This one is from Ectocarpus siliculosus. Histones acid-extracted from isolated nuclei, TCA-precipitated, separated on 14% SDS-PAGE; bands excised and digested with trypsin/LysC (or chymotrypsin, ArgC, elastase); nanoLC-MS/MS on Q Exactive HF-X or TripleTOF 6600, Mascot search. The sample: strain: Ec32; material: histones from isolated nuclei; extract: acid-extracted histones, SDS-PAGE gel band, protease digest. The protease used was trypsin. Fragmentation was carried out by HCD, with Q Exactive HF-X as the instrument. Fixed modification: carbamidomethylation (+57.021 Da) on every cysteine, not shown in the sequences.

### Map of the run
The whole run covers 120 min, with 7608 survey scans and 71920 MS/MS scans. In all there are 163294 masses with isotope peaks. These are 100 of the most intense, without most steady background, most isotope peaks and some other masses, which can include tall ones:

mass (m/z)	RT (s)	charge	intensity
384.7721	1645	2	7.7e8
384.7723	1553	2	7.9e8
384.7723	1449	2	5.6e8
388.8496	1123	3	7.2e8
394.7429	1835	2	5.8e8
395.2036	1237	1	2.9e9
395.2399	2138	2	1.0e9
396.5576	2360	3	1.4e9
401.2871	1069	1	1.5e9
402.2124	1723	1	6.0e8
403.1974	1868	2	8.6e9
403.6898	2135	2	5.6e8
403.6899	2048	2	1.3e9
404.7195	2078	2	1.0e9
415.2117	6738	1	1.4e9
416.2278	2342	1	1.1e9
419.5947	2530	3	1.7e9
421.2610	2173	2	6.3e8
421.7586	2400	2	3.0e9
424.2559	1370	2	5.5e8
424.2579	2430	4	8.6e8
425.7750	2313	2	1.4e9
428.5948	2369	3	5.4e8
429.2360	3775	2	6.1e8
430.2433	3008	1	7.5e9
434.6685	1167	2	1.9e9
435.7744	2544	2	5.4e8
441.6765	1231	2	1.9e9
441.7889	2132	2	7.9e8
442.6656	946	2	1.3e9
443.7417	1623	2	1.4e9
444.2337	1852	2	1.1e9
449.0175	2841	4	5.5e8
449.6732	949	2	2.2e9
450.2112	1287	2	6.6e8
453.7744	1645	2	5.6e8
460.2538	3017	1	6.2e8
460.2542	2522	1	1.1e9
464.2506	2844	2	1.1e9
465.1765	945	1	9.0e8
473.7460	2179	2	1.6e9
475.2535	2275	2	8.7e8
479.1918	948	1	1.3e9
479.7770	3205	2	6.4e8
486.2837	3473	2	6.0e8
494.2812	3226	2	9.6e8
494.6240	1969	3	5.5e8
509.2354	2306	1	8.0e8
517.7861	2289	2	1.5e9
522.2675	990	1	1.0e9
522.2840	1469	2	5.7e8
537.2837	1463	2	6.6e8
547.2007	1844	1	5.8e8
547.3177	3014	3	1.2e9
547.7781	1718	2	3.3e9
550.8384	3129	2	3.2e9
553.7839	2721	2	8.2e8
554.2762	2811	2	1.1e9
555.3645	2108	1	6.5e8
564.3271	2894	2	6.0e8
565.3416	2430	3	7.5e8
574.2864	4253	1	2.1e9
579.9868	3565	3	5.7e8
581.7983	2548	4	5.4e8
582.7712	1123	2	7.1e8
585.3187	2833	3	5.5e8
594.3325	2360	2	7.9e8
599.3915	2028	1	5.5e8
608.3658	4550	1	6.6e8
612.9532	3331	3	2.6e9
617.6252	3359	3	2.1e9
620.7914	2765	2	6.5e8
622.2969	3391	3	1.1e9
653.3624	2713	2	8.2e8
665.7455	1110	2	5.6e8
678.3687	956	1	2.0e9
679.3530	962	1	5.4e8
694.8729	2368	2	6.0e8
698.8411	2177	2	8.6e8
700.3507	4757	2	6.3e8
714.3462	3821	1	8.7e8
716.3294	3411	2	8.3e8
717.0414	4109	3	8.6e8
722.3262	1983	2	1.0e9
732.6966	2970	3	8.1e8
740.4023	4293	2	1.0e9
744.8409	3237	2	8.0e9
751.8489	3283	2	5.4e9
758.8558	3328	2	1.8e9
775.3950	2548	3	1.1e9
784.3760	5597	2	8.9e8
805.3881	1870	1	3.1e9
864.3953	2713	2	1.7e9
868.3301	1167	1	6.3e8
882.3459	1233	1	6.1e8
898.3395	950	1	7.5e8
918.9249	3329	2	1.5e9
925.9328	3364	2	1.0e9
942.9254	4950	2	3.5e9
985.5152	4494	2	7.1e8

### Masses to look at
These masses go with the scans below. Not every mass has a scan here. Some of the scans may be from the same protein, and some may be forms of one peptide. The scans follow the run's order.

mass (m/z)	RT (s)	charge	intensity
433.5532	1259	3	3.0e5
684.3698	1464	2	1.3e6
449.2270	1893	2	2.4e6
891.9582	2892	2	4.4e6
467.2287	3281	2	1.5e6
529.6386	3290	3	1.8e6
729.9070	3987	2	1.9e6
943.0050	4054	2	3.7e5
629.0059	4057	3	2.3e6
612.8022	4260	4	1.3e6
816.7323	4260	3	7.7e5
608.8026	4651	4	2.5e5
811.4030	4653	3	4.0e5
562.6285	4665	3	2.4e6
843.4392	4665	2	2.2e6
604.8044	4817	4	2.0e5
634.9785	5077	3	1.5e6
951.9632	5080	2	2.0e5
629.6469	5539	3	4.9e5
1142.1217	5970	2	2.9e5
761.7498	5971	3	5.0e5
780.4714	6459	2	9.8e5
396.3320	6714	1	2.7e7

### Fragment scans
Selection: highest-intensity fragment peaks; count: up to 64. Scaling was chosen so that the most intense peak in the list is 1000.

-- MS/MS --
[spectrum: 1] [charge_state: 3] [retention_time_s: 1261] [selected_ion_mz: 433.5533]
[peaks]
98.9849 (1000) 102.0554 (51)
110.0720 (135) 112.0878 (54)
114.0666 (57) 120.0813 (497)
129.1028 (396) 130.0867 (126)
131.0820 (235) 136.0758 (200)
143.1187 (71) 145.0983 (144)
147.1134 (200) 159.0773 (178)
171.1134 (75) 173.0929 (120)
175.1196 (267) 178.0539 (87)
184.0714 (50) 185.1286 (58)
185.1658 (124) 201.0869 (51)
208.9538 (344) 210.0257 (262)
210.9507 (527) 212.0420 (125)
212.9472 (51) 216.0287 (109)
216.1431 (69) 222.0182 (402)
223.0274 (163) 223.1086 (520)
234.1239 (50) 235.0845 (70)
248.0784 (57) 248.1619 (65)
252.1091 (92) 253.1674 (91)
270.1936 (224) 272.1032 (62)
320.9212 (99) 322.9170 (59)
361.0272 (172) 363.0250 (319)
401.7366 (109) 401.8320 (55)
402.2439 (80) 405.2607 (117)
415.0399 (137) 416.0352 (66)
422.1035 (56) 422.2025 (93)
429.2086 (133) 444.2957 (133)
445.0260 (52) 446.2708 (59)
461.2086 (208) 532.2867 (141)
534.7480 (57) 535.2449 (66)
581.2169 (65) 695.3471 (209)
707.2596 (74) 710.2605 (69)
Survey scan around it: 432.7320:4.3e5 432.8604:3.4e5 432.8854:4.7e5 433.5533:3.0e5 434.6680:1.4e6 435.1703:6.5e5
Proposed sequence: no confident match

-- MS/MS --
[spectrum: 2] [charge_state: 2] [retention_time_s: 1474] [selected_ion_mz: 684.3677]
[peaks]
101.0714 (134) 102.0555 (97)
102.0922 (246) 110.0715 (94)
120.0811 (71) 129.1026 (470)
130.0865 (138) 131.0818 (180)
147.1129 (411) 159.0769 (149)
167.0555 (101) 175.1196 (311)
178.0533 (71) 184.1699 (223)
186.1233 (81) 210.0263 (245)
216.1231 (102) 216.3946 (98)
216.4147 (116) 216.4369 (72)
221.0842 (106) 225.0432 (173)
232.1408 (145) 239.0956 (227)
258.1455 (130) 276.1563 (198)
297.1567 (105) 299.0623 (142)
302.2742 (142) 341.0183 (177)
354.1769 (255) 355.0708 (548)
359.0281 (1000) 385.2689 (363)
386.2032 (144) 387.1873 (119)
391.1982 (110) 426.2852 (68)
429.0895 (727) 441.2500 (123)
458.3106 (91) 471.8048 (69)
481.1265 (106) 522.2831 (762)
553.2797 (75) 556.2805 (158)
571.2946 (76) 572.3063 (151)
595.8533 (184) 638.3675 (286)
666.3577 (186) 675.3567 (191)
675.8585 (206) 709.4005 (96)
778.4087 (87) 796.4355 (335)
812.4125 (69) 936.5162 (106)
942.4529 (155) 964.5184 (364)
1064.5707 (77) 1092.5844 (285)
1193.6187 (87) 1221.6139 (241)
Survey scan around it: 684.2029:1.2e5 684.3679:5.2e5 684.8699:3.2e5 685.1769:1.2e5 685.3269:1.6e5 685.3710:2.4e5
Proposed sequence: unknown

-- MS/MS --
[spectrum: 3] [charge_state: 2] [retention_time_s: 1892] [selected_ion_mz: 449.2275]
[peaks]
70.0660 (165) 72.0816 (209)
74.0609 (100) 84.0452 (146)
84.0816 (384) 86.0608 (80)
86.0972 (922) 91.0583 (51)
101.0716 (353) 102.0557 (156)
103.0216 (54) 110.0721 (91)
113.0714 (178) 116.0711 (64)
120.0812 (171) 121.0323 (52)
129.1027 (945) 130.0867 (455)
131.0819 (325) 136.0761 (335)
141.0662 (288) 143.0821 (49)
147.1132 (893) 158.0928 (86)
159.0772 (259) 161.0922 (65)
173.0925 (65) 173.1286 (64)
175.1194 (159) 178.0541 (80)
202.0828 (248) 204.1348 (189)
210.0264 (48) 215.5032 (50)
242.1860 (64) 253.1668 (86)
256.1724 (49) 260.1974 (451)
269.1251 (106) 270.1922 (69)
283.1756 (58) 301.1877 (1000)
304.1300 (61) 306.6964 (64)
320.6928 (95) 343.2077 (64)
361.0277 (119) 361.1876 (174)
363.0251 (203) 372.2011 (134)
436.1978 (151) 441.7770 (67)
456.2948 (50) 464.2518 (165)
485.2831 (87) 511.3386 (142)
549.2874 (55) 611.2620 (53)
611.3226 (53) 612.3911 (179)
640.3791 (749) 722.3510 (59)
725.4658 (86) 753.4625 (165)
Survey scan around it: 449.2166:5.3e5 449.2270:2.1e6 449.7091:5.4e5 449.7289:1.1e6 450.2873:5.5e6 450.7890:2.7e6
Proposed sequence: GTQFYPGK
Confidence: 99%
Protein: 50S ribosomal protein L27, chloroplastic (Esi_0133_0066, D7FJF8)
Marked peaks: immonium P at 70.0660; immonium T at 74.0609; immonium Q-NH3 at 84.0452; immonium K-NH3 at 84.0816; immonium Q at 101.0716; immonium F at 120.0812; y1-H2O at 129.1027; y1-NH3 at 130.0867; a2 at 131.0819; immonium Y at 136.0761; b2-H2O at 141.0662; y1 at 147.1132; b2 at 159.0772; y2 at 204.1348; b3-H2O at 269.1251; y3-H2O at 283.1756; y3 at 301.1877; y4 at 464.2518; y5 at 611.3226; y6-NH3 at 722.3510

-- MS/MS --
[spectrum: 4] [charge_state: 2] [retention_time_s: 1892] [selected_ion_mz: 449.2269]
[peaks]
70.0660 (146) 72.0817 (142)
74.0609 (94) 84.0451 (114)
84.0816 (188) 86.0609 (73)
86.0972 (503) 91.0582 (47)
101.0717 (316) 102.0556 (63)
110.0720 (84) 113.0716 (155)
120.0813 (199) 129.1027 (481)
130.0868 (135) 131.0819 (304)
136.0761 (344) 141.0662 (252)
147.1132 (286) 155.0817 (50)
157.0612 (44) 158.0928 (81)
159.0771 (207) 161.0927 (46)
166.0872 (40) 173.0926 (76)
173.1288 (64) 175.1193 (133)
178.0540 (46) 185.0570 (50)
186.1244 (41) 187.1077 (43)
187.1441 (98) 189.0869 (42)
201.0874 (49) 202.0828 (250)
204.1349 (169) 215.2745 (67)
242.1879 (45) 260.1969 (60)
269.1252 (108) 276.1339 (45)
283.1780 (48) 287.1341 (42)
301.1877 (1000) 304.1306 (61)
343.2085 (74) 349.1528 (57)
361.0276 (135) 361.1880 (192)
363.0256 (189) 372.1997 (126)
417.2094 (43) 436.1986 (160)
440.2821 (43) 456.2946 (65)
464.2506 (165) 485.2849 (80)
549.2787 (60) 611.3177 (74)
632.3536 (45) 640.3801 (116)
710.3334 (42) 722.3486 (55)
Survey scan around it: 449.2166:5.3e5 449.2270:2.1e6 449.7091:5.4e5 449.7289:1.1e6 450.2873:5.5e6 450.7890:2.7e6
Same precursor as scan 3 and at about the same time. The peaks in common include scan 3's b2, y1, y2, y3, y4 and y5.
Proposed sequence: GTQFYPGK
Confidence: 99%
Protein: 50S ribosomal protein L27, chloroplastic (Esi_0133_0066, D7FJF8)
Marked peaks: immonium P at 70.0660; immonium T at 74.0609; immonium Q-NH3 at 84.0451; immonium K-NH3 at 84.0816; immonium Q at 101.0717; immonium F at 120.0813; y1-H2O at 129.1027; y1-NH3 at 130.0868; a2 at 131.0819; immonium Y at 136.0761; b2-H2O at 141.0662; y1 at 147.1132; PG internal at 155.0817; b2 at 159.0771; y2-H2O at 186.1244; y2-NH3 at 187.1077; y2 at 204.1349; b3-H2O at 269.1252; QF internal at 276.1339; y3-H2O at 283.1780; b3 at 287.1341; y3 at 301.1877; y4 at 464.2506; y5 at 611.3177; y6-NH3 at 722.3486

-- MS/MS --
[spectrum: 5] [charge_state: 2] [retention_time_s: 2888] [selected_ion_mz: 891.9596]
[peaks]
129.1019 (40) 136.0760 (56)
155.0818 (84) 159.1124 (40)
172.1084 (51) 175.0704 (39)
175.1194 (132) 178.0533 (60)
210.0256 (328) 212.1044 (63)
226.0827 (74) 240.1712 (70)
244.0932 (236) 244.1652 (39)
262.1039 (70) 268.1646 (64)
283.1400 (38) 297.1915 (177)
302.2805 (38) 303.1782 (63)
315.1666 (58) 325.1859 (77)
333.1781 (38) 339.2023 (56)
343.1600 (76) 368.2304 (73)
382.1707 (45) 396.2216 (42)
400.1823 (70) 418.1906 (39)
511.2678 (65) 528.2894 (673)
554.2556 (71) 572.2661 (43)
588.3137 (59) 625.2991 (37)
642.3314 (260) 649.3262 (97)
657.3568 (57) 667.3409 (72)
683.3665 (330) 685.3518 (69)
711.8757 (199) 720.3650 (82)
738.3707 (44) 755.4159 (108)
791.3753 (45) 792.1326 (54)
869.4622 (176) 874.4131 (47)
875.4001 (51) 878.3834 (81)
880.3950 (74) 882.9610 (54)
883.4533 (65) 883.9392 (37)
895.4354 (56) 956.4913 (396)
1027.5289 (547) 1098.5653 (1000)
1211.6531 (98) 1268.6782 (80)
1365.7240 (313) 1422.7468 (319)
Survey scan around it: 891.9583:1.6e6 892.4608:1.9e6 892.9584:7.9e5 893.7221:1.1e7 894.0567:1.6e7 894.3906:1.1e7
Proposed sequence: SSSVGPGIAASNLNPQQR
Confidence: 99%
Protein: Hexose transporter 1 (Esi_0080_0030, D7G798)
Marked peaks: GP internal at 155.0818; b2 at 175.0704; y1 at 175.1194; NP internal at 212.1044; b3-H2O at 244.0932; b3 at 262.1039; PGI internal at 268.1646; y2 at 303.1782; SNL internal at 315.1666; LNP internal at 325.1859; PGIA internal at 339.2023; b4-H2O at 343.1600; b5-H2O at 400.1823; b5 at 418.1906; y4-NH3 at 511.2678; y4 at 528.2894; b7-H2O at 554.2556; b7 at 572.2661; y5 at 642.3314; a8 at 657.3568; b8-H2O at 667.3409; y13++ at 683.3665; b8 at 685.3518; y14++ at 711.8757; y6 at 755.4159; y7 at 869.4622; precursor-H2O++ at 882.9610; precursor-NH3++ at 883.4533; y8 at 956.4913; y9 at 1027.5289; y10 at 1098.5653; y11 at 1211.6531; y12 at 1268.6782; y13 at 1365.7240; y14 at 1422.7468

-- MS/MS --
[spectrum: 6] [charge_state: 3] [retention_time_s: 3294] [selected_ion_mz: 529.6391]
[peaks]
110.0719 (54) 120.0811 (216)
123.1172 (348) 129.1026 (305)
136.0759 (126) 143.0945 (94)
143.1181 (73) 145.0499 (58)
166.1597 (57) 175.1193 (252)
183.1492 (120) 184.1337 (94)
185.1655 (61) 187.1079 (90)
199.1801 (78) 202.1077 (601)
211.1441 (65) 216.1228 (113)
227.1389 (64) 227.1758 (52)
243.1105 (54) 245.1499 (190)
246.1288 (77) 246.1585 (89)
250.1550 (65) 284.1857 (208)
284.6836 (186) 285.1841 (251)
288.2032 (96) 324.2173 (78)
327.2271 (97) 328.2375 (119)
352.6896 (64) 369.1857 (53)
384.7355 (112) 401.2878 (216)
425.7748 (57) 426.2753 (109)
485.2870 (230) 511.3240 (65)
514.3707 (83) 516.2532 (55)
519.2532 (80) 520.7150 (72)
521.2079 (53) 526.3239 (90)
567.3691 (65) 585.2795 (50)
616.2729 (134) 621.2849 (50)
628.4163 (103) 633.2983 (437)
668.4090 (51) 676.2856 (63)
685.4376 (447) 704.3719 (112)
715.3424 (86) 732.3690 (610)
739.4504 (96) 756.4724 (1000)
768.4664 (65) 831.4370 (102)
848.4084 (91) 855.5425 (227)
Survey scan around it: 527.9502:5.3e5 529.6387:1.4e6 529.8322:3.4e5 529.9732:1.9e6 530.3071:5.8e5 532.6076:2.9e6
Proposed sequence: KFGGENVVAGNIIIR
Confidence: 99%
Protein: 50S ribosomal protein L27, chloroplastic (Esi_0133_0066, D7FJF8)
Marked peaks: immonium F at 120.0811; y1 at 175.1193; II-CO internal at 199.1801; II internal at 227.1758; AGN internal at 243.1105; y2 at 288.2032; y3 at 401.2878; y4 at 514.3707; b5 at 519.2532; b6-NH3 at 616.2729; y5 at 628.4163; b6 at 633.2983; y6-NH3 at 668.4090; y6 at 685.4376; a7 at 704.3719; b7-NH3 at 715.3424; b7 at 732.3690; y7-NH3 at 739.4504; y7 at 756.4724; b8 at 831.4370; y8 at 855.5425

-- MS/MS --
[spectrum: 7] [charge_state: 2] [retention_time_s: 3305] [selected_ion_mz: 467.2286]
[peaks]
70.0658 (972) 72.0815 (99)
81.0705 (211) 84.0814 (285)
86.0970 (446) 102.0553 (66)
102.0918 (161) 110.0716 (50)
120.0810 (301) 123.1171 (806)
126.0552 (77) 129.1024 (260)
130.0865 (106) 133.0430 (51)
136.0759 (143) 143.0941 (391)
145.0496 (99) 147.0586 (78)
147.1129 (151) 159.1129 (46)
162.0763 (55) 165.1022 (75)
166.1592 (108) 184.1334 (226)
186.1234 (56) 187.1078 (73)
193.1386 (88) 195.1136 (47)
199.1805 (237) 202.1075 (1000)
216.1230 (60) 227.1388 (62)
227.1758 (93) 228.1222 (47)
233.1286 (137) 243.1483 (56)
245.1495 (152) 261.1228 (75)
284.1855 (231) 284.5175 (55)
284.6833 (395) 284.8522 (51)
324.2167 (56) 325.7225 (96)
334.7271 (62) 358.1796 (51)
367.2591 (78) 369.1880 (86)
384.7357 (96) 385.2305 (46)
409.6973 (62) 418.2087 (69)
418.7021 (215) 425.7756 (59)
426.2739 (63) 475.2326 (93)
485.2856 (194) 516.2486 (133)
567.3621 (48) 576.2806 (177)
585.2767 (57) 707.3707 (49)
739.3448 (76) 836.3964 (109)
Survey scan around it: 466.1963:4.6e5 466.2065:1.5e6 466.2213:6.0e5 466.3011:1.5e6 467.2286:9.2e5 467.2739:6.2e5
Proposed sequence: SGRTGGGGER
Confidence: 35%
Protein: [histone H3]-lysine(4) N-trimethyltransferase (Esi_0070_0045, D8LS62), if the peptide is right
Marked peaks: immonium E at 102.0553; y4 at 418.2087; y5 at 475.2326; b6 at 516.2486

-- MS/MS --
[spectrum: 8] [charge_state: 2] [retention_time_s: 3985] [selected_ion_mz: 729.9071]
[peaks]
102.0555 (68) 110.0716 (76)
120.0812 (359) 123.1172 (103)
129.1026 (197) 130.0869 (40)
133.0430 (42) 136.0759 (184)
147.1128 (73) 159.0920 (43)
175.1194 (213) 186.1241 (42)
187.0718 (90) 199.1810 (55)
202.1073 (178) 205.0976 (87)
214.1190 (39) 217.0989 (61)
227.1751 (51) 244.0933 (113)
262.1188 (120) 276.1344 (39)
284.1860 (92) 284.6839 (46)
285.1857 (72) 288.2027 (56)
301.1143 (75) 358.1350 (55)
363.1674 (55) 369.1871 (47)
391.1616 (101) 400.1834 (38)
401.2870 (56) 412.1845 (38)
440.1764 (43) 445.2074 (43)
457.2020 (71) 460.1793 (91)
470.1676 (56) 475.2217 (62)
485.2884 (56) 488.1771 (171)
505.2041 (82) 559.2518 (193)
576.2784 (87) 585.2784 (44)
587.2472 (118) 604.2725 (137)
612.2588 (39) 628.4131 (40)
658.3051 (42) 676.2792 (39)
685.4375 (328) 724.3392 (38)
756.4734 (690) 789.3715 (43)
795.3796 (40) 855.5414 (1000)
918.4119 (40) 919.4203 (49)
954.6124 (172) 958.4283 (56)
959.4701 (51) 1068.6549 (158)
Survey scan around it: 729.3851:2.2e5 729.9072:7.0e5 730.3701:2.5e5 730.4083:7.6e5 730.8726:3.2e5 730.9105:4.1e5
Compared with scan 6, this peptide measures about 128.10 Da lighter. Recurring here: that scan's y1, y2, y3, y5, y6, y7 and y8. Moved by the same mass: scan 6's b5 to 391.1616 (b4 here), b6 to 505.2041 (b5 here), b7 to 604.2725 (b6 here).
Proposed sequence: FGGENVVAGNIIIR
Confidence: 99%
Protein: 50S ribosomal protein L27, chloroplastic (Esi_0133_0066, D7FJF8)
Marked peaks: immonium E at 102.0555; immonium F at 120.0812; y1 at 175.1194; NV-CO internal at 186.1241; GE internal at 187.0718; II-CO internal at 199.1810; b2 at 205.0976; NV internal at 214.1190; II internal at 227.1751; EN internal at 244.0933; b3 at 262.1188; y2 at 288.2027; GEN internal at 301.1143; GGEN internal at 358.1350; a4 at 363.1674; b4 at 391.1616; GENV internal at 400.1834; y3 at 401.2870; b5-NH3 at 488.1771; b5 at 505.2041; a6 at 576.2784; b6-NH3 at 587.2472; b6 at 604.2725; y5 at 628.4131; y6 at 685.4375; y7 at 756.4734; y8 at 855.5414; y9 at 954.6124; y10 at 1068.6549

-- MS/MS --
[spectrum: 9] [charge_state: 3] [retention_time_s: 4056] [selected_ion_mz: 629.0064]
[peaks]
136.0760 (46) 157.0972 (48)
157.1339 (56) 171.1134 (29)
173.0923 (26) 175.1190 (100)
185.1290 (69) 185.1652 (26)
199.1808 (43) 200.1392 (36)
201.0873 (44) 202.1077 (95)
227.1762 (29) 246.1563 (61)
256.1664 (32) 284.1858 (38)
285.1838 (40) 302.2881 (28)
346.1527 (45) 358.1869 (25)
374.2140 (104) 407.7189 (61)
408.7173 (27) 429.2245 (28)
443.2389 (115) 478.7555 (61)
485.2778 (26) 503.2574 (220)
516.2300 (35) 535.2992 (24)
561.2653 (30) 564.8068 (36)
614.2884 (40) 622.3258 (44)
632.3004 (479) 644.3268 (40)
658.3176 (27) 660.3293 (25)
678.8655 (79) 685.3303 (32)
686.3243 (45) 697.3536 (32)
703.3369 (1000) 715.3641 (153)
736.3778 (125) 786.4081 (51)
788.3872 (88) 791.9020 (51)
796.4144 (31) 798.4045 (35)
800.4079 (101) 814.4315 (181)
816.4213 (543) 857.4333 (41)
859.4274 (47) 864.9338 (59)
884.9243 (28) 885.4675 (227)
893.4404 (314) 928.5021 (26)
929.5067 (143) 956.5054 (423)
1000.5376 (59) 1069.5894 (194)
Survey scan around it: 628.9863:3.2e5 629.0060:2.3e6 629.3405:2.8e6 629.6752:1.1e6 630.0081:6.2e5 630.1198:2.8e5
Proposed sequence: AKVDTEAVAALLAEEQAR
Confidence: 99%
Protein: 50S ribosomal protein L27, chloroplastic (Esi_0133_0066, D7FJF8)
Marked peaks: AL-CO internal at 157.1339; AV internal at 171.1134; EA-CO internal at 173.0923; y1 at 175.1190; AL internal at 185.1290; LL-CO internal at 199.1808; b2 at 200.1392; EA internal at 201.0873; LL internal at 227.1762; y2 at 246.1563; AAL internal at 256.1664; b7++ at 358.1869; y3 at 374.2140; b8++ at 407.7189; y7++ at 408.7173; b9++ at 443.2389; b10++ at 478.7555; y4 at 503.2574; b11++ at 535.2992; y5-H2O at 614.2884; y5 at 632.3004; b6 at 644.3268; y6-H2O at 685.3303; b7-H2O at 697.3536; y6 at 703.3369; b7 at 715.3641; b8-H2O at 796.4144; y7-H2O at 798.4045; b8 at 814.4315; y7 at 816.4213; b9 at 885.4675; y8 at 929.5067; b10 at 956.5054; y9 at 1000.5376; b11 at 1069.5894

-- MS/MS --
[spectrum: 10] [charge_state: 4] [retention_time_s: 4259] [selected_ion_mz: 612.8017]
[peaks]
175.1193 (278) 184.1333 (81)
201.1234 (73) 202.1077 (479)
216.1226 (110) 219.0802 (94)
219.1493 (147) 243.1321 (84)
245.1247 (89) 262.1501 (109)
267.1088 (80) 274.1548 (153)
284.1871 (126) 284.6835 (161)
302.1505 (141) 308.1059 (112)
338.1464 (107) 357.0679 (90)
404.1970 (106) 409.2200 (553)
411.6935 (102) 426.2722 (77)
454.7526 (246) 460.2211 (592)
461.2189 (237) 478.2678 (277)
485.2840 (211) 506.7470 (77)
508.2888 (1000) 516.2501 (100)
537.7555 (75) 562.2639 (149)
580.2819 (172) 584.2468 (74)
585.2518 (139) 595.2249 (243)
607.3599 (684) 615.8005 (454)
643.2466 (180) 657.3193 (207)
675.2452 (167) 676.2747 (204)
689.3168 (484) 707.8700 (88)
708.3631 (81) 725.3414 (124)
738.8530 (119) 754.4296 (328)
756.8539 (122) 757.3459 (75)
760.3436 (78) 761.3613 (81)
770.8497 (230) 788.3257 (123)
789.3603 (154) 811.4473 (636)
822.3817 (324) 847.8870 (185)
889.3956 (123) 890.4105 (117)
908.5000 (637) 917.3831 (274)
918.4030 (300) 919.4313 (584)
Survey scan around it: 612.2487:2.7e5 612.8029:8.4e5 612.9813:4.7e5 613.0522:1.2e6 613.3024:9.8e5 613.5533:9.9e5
Proposed sequence: GVGM[Oxidation]GKDHTLFAM[Oxidation]YPGFVVFSR
Confidence: 99%
Protein: 50S ribosomal protein L27, chloroplastic (Esi_0133_0066, D7FJF8)
Marked peaks: y1 at 175.1193; AM[Oxidation] internal at 219.0802; y2-NH3 at 245.1247; y2 at 262.1501; PGF internal at 302.1505; y3 at 409.2200; y8++ at 454.7526; b10++ at 506.7470; y4 at 508.2888; b11++ at 580.2819; y5 at 607.3599; b12++ at 615.8005; b13++ at 689.3168; y6 at 754.4296; b14++ at 770.8497; y7 at 811.4473; b16++ at 847.8870; y8 at 908.5000

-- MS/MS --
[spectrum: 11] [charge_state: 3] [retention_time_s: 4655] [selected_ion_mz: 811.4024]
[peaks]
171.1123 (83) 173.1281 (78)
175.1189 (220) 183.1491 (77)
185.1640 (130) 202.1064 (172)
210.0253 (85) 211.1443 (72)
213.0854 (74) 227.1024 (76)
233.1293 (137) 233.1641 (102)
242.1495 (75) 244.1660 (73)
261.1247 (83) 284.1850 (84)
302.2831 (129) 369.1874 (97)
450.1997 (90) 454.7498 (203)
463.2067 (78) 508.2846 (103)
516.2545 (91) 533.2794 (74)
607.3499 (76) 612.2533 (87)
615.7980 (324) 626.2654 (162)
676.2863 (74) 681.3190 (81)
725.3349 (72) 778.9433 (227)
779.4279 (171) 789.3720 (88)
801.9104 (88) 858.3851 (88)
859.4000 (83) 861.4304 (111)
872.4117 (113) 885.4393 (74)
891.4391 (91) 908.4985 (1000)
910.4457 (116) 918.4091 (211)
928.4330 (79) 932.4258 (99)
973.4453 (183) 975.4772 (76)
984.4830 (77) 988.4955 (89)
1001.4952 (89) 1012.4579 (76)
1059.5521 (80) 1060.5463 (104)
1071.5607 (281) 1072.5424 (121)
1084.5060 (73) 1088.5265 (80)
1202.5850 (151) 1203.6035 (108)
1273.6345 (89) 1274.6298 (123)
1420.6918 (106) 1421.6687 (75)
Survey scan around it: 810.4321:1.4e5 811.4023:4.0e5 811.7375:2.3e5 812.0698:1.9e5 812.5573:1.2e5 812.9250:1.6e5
Compared with scan 10, this peptide measures about 15.99 Da lighter. The peaks in common include that scan's b12++, y1, y4, y5, y8 and y8++. Shifted by that mass, divided by the ion's charge: scan 10's b13++ to 681.3190.
Proposed sequence: GVGM[Oxidation]GKDHTLFAMYPGFVVFSR
Confidence: 90%
Protein: 50S ribosomal protein L27, chloroplastic (Esi_0133_0066, D7FJF8)
Marked peaks: y1 at 175.1189; b9++ at 450.1997; y8++ at 454.7498; y4 at 508.2846; y5 at 607.3499; b12++ at 615.7980; b13++ at 681.3190; y8 at 908.4985; y9 at 1071.5607; y10 at 1202.5850; y11 at 1273.6345; y11 M+1 at 1274.6298; y12 at 1420.6918

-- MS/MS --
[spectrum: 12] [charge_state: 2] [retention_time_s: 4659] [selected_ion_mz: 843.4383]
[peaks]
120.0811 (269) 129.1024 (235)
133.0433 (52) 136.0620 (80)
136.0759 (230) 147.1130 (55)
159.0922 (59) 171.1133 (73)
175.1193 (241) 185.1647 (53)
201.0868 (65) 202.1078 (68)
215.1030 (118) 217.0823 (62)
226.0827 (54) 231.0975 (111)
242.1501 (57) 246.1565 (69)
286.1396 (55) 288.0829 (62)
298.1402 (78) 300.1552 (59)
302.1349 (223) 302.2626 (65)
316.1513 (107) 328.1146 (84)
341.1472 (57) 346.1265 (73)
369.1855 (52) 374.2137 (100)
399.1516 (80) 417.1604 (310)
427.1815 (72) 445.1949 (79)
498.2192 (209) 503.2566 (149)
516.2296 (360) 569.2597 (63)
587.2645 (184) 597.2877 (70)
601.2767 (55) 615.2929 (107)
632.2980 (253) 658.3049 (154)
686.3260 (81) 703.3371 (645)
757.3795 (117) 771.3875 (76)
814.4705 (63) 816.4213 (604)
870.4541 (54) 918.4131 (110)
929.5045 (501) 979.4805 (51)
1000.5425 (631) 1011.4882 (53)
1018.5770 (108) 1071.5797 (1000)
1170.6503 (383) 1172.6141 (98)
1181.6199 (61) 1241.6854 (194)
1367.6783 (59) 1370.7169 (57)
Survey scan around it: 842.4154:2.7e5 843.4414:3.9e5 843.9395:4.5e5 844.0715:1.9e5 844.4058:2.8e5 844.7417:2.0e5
Compared with scan 9, this peptide measures about 199.14 Da lighter. The peaks in common include that scan's y2, y3, y4, y5, y6, y7, y8 and y9. Moved by the same mass: that scan's b6 to 445.1949 (b4 here), b7 to 516.2296 (b5 here), b8 to 615.2929 (b6 here), b10 to 757.3795 (b8 here), b11 to 870.4541 (b9 here).
Proposed sequence: VDTEAVAALLAEEQAR
Confidence: 99%
Protein: 50S ribosomal protein L27, chloroplastic (Esi_0133_0066, D7FJF8)
Marked peaks: AV internal at 171.1133; y1 at 175.1193; EA internal at 201.0868; b2 at 215.1030; DT internal at 217.0823; TE internal at 231.0975; AVA internal at 242.1501; y2 at 246.1565; b3-H2O at 298.1402; EAV internal at 300.1552; TEA internal at 302.1349; b3 at 316.1513; DTE-H2O internal at 328.1146; DTE internal at 346.1265; y3 at 374.2137; DTEA internal at 417.1604; b4-H2O at 427.1815; b4 at 445.1949; b5-H2O at 498.2192; y4 at 503.2566; b5 at 516.2296; b6-H2O at 597.2877; b6 at 615.2929; y5 at 632.2980; y6 at 703.3371; b8 at 757.3795; y7 at 816.4213; b9 at 870.4541; y8 at 929.5045; y9 at 1000.5425; y10 at 1071.5797; y11 at 1170.6503; y12 at 1241.6854; y13 at 1370.7169

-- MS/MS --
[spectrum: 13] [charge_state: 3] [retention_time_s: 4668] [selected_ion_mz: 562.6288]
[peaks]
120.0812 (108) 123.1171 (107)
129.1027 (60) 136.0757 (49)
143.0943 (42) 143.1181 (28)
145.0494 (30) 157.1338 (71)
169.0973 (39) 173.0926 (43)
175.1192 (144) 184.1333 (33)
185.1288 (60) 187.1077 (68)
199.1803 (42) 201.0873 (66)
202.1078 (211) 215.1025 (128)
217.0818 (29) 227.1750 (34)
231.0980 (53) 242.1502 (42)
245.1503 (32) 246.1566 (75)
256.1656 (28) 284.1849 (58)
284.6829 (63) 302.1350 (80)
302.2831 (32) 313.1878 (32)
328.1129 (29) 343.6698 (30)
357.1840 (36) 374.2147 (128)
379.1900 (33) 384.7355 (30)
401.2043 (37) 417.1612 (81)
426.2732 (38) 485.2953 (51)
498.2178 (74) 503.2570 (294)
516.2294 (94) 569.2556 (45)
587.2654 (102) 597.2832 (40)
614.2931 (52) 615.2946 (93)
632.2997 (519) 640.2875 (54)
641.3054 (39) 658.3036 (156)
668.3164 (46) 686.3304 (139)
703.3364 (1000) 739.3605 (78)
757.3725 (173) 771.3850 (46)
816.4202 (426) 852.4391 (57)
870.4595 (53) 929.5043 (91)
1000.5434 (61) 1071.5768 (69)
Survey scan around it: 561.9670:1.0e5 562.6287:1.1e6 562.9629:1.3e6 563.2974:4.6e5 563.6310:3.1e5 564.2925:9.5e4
Same neutral mass as scan 12, at another charge and at about the same time. The peaks in common include scan 12's y3, y4, y5, y6, y7, y8, y9 and y10.
Proposed sequence: VDTEAVAALLAEEQAR
Confidence: 99%
Protein: 50S ribosomal protein L27, chloroplastic (Esi_0133_0066, D7FJF8)
Marked peaks: AL-CO internal at 157.1338; EA-CO internal at 173.0926; y1 at 175.1192; AL internal at 185.1288; a2 at 187.1077; LL-CO internal at 199.1803; EA internal at 201.0873; b2 at 215.1025; DT internal at 217.0818; LL internal at 227.1750; TE internal at 231.0980; AVA internal at 242.1502; y2 at 246.1566; AAL internal at 256.1656; TEA internal at 302.1350; AVAA internal at 313.1878; y3-NH3 at 357.1840; y3 at 374.2147; TEAV internal at 401.2043; DTEA internal at 417.1612; b5-H2O at 498.2178; y4 at 503.2570; b5 at 516.2294; b6-H2O at 597.2832; y5-H2O at 614.2931; b6 at 615.2946; y5 at 632.2997; b7 at 686.3304; y6 at 703.3364; b8-H2O at 739.3605; b8 at 757.3725; y7 at 816.4202; b9-H2O at 852.4391; b9 at 870.4595; y8 at 929.5043; y9 at 1000.5434; y10 at 1071.5768

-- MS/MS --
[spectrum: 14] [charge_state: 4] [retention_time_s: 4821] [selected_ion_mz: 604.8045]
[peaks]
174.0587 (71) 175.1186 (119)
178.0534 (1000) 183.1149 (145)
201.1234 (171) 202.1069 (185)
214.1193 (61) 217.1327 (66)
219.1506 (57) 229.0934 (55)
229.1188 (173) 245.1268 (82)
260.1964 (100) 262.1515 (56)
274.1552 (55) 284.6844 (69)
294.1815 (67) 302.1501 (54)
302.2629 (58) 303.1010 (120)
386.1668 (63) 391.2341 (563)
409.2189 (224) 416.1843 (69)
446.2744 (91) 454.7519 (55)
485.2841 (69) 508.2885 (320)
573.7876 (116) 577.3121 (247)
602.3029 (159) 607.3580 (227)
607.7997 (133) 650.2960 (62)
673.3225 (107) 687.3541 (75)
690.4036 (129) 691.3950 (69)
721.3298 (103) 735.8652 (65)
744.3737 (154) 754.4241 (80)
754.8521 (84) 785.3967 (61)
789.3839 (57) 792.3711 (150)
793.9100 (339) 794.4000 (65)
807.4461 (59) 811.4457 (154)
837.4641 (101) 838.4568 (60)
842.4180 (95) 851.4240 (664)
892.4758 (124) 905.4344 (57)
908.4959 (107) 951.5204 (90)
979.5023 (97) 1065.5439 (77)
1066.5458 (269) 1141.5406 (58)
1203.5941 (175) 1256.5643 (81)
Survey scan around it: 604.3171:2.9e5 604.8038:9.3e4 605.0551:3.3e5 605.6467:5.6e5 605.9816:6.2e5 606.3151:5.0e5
Against scan 11, the neutral mass is about 16.00 Da lighter. Recurring here: that scan's y1, y4, y5, y8 and y8++. Shifted by that mass, divided by the ion's charge: that scan's b12++ to 607.7997, b13++ to 673.3225.
Proposed sequence: GVGMGKDHTLFAMYPGFVVFSR
Confidence: 99%
Protein: 50S ribosomal protein L27, chloroplastic (Esi_0133_0066, D7FJF8)
Marked peaks: y1 at 175.1186; b3 at 214.1193; y2-NH3 at 245.1268; y2 at 262.1515; PGF internal at 302.1501; y3 at 409.2189; y8++ at 454.7519; y4 at 508.2885; y5 at 607.3580; b12++ at 607.7997; b13++ at 673.3225; y6 at 754.4241; b14++ at 754.8521; y7 at 811.4457; b17++ at 905.4344; y8 at 908.4959
Probably mixed in: IDVNGLHSSPMFAWLK, 3+, precursor 605.65. Ions: b2 at 229.1188; y2 at 260.1964; y3 at 446.2744; y7 at 892.4758; y8 at 979.5023; y10 at 1203.5941

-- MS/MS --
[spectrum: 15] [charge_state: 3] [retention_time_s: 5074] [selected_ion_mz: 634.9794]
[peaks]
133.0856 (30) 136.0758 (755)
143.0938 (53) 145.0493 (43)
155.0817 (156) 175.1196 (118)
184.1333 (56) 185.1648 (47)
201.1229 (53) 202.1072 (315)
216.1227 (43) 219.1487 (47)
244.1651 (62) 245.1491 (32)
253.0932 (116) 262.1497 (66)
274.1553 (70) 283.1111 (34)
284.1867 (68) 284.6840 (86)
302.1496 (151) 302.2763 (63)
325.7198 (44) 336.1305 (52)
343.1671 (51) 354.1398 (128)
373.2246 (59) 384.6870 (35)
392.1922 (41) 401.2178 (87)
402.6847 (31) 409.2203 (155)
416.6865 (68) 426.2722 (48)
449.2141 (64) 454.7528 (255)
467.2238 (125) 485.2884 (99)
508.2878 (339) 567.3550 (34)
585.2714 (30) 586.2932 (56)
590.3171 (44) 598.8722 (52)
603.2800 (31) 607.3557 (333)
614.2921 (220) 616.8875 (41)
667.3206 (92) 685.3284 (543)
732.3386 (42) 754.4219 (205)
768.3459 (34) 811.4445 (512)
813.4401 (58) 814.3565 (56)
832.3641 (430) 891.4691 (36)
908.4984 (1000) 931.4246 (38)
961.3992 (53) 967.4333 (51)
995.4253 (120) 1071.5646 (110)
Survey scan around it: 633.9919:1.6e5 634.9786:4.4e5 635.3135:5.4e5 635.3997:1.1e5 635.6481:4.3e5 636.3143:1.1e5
Compared with scan 11, the neutral mass is about 529.27 Da lighter. The peaks in common include scan 11's y1, y4, y5, y8, y8++ and y9. Moved by the same mass, divided by the ion's charge: scan 11's b13++ to 416.6865 (b7++ here).
Proposed sequence: DHTLFAM[Oxidation]YPGFVVFSR
Confidence: 99%
Protein: 50S ribosomal protein L27, chloroplastic (Esi_0133_0066, D7FJF8)
Marked peaks: immonium Y at 136.0758; PG internal at 155.0817; y1 at 175.1196; b2 at 253.0932; y2 at 262.1497; PGF internal at 302.1496; b3-H2O at 336.1305; b6++ at 343.1671; b3 at 354.1398; y3-NH3 at 392.1922; PGFV internal at 401.2178; y3 at 409.2203; b7++ at 416.6865; b4-H2O at 449.2141; y8++ at 454.7528; b4 at 467.2238; y4 at 508.2878; a5 at 586.2932; y5 at 607.3557; b5 at 614.2921; b6-H2O at 667.3206; b6 at 685.3284; y6 at 754.4219; y7 at 811.4445; b7-H2O at 814.3565; b7 at 832.3641; y8-NH3 at 891.4691; y8 at 908.4984; b8-CH4SO at 931.4246; a8 at 967.4333; b8 at 995.4253; y9 at 1071.5646

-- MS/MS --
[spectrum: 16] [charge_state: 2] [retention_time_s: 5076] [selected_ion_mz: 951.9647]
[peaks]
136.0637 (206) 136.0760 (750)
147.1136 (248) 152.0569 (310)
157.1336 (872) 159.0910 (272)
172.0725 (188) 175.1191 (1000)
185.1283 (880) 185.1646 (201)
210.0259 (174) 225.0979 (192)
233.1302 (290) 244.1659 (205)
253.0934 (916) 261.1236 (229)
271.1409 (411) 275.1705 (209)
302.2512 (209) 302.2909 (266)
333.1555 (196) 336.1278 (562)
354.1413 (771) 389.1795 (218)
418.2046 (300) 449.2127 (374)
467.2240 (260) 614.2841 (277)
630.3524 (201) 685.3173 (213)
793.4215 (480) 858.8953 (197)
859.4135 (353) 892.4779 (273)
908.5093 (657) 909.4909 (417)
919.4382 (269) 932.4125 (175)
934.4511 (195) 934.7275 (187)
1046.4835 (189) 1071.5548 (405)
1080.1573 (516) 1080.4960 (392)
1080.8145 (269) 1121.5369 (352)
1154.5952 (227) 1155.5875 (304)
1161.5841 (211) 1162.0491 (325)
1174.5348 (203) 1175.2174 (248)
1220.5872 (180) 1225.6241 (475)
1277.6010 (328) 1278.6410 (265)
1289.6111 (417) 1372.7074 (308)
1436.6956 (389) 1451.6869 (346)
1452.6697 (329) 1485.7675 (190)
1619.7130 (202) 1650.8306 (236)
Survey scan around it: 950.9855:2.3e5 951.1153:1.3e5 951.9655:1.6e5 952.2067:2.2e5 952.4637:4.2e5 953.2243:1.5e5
Same neutral mass as scan 15, in a different charge state and at about the same time. Shared peaks include scan 15's b2, b3, b4, b5, b6, y1, y8 and y9.
Proposed sequence: DHTLFAM[Oxidation]YPGFVVFSR
Confidence: 99%
Protein: 50S ribosomal protein L27, chloroplastic (Esi_0133_0066, D7FJF8)
Marked peaks: immonium Y at 136.0760; y1 at 175.1191; a2 at 225.0979; b2 at 253.0934; b3-H2O at 336.1278; b3 at 354.1413; b4-H2O at 449.2127; b4 at 467.2240; b5 at 614.2841; b6 at 685.3173; y7-H2O at 793.4215; y8 at 908.5093; y9 at 1071.5548; y10-CH4SO at 1154.5952; y11 at 1289.6111; y12-CH4SO at 1372.7074; y12 at 1436.6956; y14 at 1650.8306

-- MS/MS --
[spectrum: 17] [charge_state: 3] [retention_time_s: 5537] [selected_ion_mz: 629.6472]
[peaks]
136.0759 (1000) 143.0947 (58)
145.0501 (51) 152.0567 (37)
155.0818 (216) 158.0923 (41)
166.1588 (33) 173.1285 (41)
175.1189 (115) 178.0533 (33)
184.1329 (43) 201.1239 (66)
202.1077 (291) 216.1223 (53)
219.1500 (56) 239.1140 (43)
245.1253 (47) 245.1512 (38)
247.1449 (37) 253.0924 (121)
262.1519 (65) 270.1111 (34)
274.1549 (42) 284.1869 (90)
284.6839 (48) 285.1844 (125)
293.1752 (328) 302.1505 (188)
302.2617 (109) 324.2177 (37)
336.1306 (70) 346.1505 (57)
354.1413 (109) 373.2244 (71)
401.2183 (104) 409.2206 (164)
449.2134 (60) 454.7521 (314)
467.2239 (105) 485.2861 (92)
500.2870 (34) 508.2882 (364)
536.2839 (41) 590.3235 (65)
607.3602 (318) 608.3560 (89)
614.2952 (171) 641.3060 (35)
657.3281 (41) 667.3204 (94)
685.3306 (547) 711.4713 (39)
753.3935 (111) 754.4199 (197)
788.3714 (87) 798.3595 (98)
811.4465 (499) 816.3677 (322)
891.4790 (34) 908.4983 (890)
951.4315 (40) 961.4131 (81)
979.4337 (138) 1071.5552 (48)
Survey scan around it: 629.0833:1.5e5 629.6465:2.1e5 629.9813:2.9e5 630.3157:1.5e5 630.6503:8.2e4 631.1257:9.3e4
Against scan 16, the neutral mass is about 16.00 Da lighter. The peaks in common include that scan's b2, b3, b4, b5, b6, y1, y8 and y9.
Proposed sequence: DHTLFAMYPGFVVFSR
Confidence: 99%
Protein: 50S ribosomal protein L27, chloroplastic (Esi_0133_0066, D7FJF8)
Marked peaks: immonium Y at 136.0759; PG internal at 155.0818; y1-NH3 at 158.0923; y1 at 175.1189; FV-CO internal at 219.1500; HT internal at 239.1140; y2-NH3 at 245.1253; FV internal at 247.1449; b2 at 253.0924; y2 at 262.1519; PGF internal at 302.1505; b3-H2O at 336.1306; b3 at 354.1413; PGFV internal at 401.2183; y3 at 409.2206; b4-H2O at 449.2134; y8++ at 454.7521; b4 at 467.2239; PGFVV internal at 500.2870; y4 at 508.2882; y9++ at 536.2839; y5-NH3 at 590.3235; y5 at 607.3602; b5 at 614.2952; b6-H2O at 667.3204; b6 at 685.3306; y6 at 754.4199; a7 at 788.3714; b7-H2O at 798.3595; y7 at 811.4465; b7 at 816.3677; y8-NH3 at 891.4790; y8 at 908.4983; b8-H2O at 961.4131; b8 at 979.4337; y9 at 1071.5552

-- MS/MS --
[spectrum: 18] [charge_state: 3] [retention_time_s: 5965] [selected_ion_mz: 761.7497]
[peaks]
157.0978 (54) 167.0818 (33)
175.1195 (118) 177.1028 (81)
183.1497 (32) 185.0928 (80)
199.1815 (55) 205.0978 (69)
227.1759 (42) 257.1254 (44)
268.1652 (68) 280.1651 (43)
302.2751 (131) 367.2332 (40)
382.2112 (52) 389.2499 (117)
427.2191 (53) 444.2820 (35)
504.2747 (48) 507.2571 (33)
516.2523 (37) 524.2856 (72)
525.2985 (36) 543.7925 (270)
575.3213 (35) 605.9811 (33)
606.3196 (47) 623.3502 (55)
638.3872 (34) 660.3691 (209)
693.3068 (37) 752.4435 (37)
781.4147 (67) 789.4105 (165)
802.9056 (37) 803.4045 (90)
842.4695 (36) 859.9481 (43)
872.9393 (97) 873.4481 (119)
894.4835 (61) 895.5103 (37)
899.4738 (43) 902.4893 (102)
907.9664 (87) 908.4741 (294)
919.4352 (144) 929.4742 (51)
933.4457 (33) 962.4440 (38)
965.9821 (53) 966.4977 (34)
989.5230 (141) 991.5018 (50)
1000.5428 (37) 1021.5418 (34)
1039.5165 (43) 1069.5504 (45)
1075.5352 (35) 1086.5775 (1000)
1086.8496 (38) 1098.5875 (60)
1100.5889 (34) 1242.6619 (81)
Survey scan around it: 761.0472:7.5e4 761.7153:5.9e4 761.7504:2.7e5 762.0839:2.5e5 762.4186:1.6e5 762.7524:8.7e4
Proposed sequence: AANPAVVSALFGVPSLEGVDLTR
Confidence: 99%
Protein: Uncharacterized protein (Esi_0193_0019, D7FPJ3)
Marked peaks: GV internal at 157.0978; PS-H2O internal at 167.0818; y1 at 175.1195; FG-CO internal at 177.1028; PS internal at 185.0928; FG internal at 205.0978; b3 at 257.1254; PAV internal at 268.1652; PAVV internal at 367.2332; NPAV internal at 382.2112; y3 at 389.2499; PSLE internal at 427.2191; y4 at 504.2747; b6-NH3 at 507.2571; b6 at 524.2856; PAVVSA internal at 525.2985; y10++ at 543.7925; b7-NH3 at 606.3196; b7 at 623.3502; y6 at 660.3691; b9 at 781.4147; y7 at 789.4105; y8 at 902.4893; y9 at 989.5230; y10-NH3 at 1069.5504; y10 at 1086.5775; b12 at 1098.5875; y12 at 1242.6619

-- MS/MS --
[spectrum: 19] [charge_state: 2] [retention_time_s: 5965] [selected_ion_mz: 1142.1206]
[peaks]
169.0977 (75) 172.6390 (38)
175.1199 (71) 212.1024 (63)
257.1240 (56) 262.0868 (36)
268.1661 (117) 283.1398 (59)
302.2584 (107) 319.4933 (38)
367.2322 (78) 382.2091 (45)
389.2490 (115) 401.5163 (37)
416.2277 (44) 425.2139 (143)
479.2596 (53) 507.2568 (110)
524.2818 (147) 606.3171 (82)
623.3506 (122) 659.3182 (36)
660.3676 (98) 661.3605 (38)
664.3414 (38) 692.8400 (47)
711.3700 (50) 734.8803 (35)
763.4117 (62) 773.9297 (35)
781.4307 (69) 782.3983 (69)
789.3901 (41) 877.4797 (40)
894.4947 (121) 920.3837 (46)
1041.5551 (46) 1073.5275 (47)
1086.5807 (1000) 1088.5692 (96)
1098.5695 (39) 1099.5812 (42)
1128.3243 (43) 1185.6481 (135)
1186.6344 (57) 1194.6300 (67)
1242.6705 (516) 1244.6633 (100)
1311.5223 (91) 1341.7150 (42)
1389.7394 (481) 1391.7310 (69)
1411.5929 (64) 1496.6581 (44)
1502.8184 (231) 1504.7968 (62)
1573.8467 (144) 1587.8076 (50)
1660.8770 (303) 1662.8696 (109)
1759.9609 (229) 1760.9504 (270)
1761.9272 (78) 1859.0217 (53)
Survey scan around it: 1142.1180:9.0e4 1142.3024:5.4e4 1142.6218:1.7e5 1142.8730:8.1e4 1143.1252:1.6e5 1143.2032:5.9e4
The same neutral mass as scan 18, in a different charge state and at about the same time. The peaks in common include scan 18's b6, b7, b9, y1, y3, y6, y10 and y12.
Proposed sequence: AANPAVVSALFGVPSLEGVDLTR
Confidence: 99%
Protein: Uncharacterized protein (Esi_0193_0019, D7FPJ3)
Marked peaks: PA internal at 169.0977; y1 at 175.1199; NP internal at 212.1024; b3 at 257.1240; PAV internal at 268.1661; ANP internal at 283.1398; PAVV internal at 367.2322; NPAV internal at 382.2091; y3 at 389.2490; b5 at 425.2139; b6-NH3 at 507.2568; b6 at 524.2818; b7-NH3 at 606.3171; b7 at 623.3506; y6 at 660.3676; b9-H2O at 763.4117; b9 at 781.4307; b10-NH3 at 877.4797; b10 at 894.4947; y10 at 1086.5807; y11 at 1185.6481; y12 at 1242.6705; y13 at 1389.7394; y14 at 1502.8184; y15 at 1573.8467; y16 at 1660.8770; b18-H2O at 1662.8696; y17 at 1759.9609; y17 M+1 at 1760.9504; b19-H2O at 1761.9272; y18 at 1859.0217

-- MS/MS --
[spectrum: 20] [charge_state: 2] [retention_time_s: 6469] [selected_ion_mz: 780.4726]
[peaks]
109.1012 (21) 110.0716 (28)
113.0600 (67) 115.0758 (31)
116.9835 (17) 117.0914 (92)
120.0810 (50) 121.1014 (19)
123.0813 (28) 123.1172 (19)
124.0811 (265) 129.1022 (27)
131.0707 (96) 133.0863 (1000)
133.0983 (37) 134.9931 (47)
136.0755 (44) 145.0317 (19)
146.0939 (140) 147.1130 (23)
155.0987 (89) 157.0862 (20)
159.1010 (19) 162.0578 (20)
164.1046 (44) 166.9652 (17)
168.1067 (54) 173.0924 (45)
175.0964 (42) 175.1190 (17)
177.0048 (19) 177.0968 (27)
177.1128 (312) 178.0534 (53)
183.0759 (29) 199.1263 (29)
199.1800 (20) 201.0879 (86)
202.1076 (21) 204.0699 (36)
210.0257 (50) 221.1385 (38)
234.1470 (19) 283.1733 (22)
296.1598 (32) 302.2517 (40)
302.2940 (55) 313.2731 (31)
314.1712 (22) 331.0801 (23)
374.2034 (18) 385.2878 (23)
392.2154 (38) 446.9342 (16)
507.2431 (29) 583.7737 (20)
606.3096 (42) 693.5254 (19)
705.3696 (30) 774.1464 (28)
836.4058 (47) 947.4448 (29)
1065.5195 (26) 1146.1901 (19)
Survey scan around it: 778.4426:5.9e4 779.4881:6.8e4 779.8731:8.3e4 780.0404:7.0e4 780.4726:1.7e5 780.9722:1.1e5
Proposed sequence: no reliable match

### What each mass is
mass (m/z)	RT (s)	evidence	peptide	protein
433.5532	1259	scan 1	unknown	-
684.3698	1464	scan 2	unknown	-
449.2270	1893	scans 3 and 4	GTQFYPGK	50S ribosomal protein L27, chloroplastic (D7FJF8)
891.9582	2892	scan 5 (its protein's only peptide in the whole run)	SSSVGPGIAASNLNPQQR	Hexose transporter 1 (D7G798) (rests on one peptide)
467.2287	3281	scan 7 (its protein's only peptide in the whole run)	SGRTGGGGER (only a guess)	[histone H3]-lysine(4) N-trimethyltransferase (D8LS62), if the peptide is right (rests on one peptide)
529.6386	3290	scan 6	KFGGENVVAGNIIIR	50S ribosomal protein L27, chloroplastic (D7FJF8)
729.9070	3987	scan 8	FGGENVVAGNIIIR	50S ribosomal protein L27, chloroplastic (D7FJF8)
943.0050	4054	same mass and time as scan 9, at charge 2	AKVDTEAVAALLAEEQAR	50S ribosomal protein L27, chloroplastic (D7FJF8)
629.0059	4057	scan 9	AKVDTEAVAALLAEEQAR	50S ribosomal protein L27, chloroplastic (D7FJF8)
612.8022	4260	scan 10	GVGM[Oxidation]GKDHTLFAM[Oxidation]YPGFVVFSR	50S ribosomal protein L27, chloroplastic (D7FJF8)
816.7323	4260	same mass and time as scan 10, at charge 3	GVGM[Oxidation]GKDHTLFAM[Oxidation]YPGFVVFSR	50S ribosomal protein L27, chloroplastic (D7FJF8)
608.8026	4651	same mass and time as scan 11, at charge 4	GVGM[Oxidation]GKDHTLFAMYPGFVVFSR	50S ribosomal protein L27, chloroplastic (D7FJF8)
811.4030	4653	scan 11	GVGM[Oxidation]GKDHTLFAMYPGFVVFSR	50S ribosomal protein L27, chloroplastic (D7FJF8)
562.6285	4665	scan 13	VDTEAVAALLAEEQAR	50S ribosomal protein L27, chloroplastic (D7FJF8)
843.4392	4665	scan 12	VDTEAVAALLAEEQAR	50S ribosomal protein L27, chloroplastic (D7FJF8)
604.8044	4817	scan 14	GVGMGKDHTLFAMYPGFVVFSR	50S ribosomal protein L27, chloroplastic (D7FJF8)
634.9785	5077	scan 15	DHTLFAM[Oxidation]YPGFVVFSR	50S ribosomal protein L27, chloroplastic (D7FJF8)
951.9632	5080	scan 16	DHTLFAM[Oxidation]YPGFVVFSR	50S ribosomal protein L27, chloroplastic (D7FJF8)
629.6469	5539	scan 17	DHTLFAMYPGFVVFSR	50S ribosomal protein L27, chloroplastic (D7FJF8)
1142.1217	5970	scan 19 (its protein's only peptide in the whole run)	AANPAVVSALFGVPSLEGVDLTR	Uncharacterized protein (D7FPJ3) (rests on one peptide)
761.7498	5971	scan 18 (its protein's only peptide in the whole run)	AANPAVVSALFGVPSLEGVDLTR	Uncharacterized protein (D7FPJ3) (rests on one peptide)
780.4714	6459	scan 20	unknown	-
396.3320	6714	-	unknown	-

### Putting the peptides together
- Scans 3, 4, 6, 8, 9, 10, 11, 12, 13, 14, 15, 16 and 17: 7 peptides of 50S ribosomal protein L27, chloroplastic (Esi_0133_0066, D7FJF8). These scans cover residues 158-172, 175-204 and 218-235 of its 249 residues.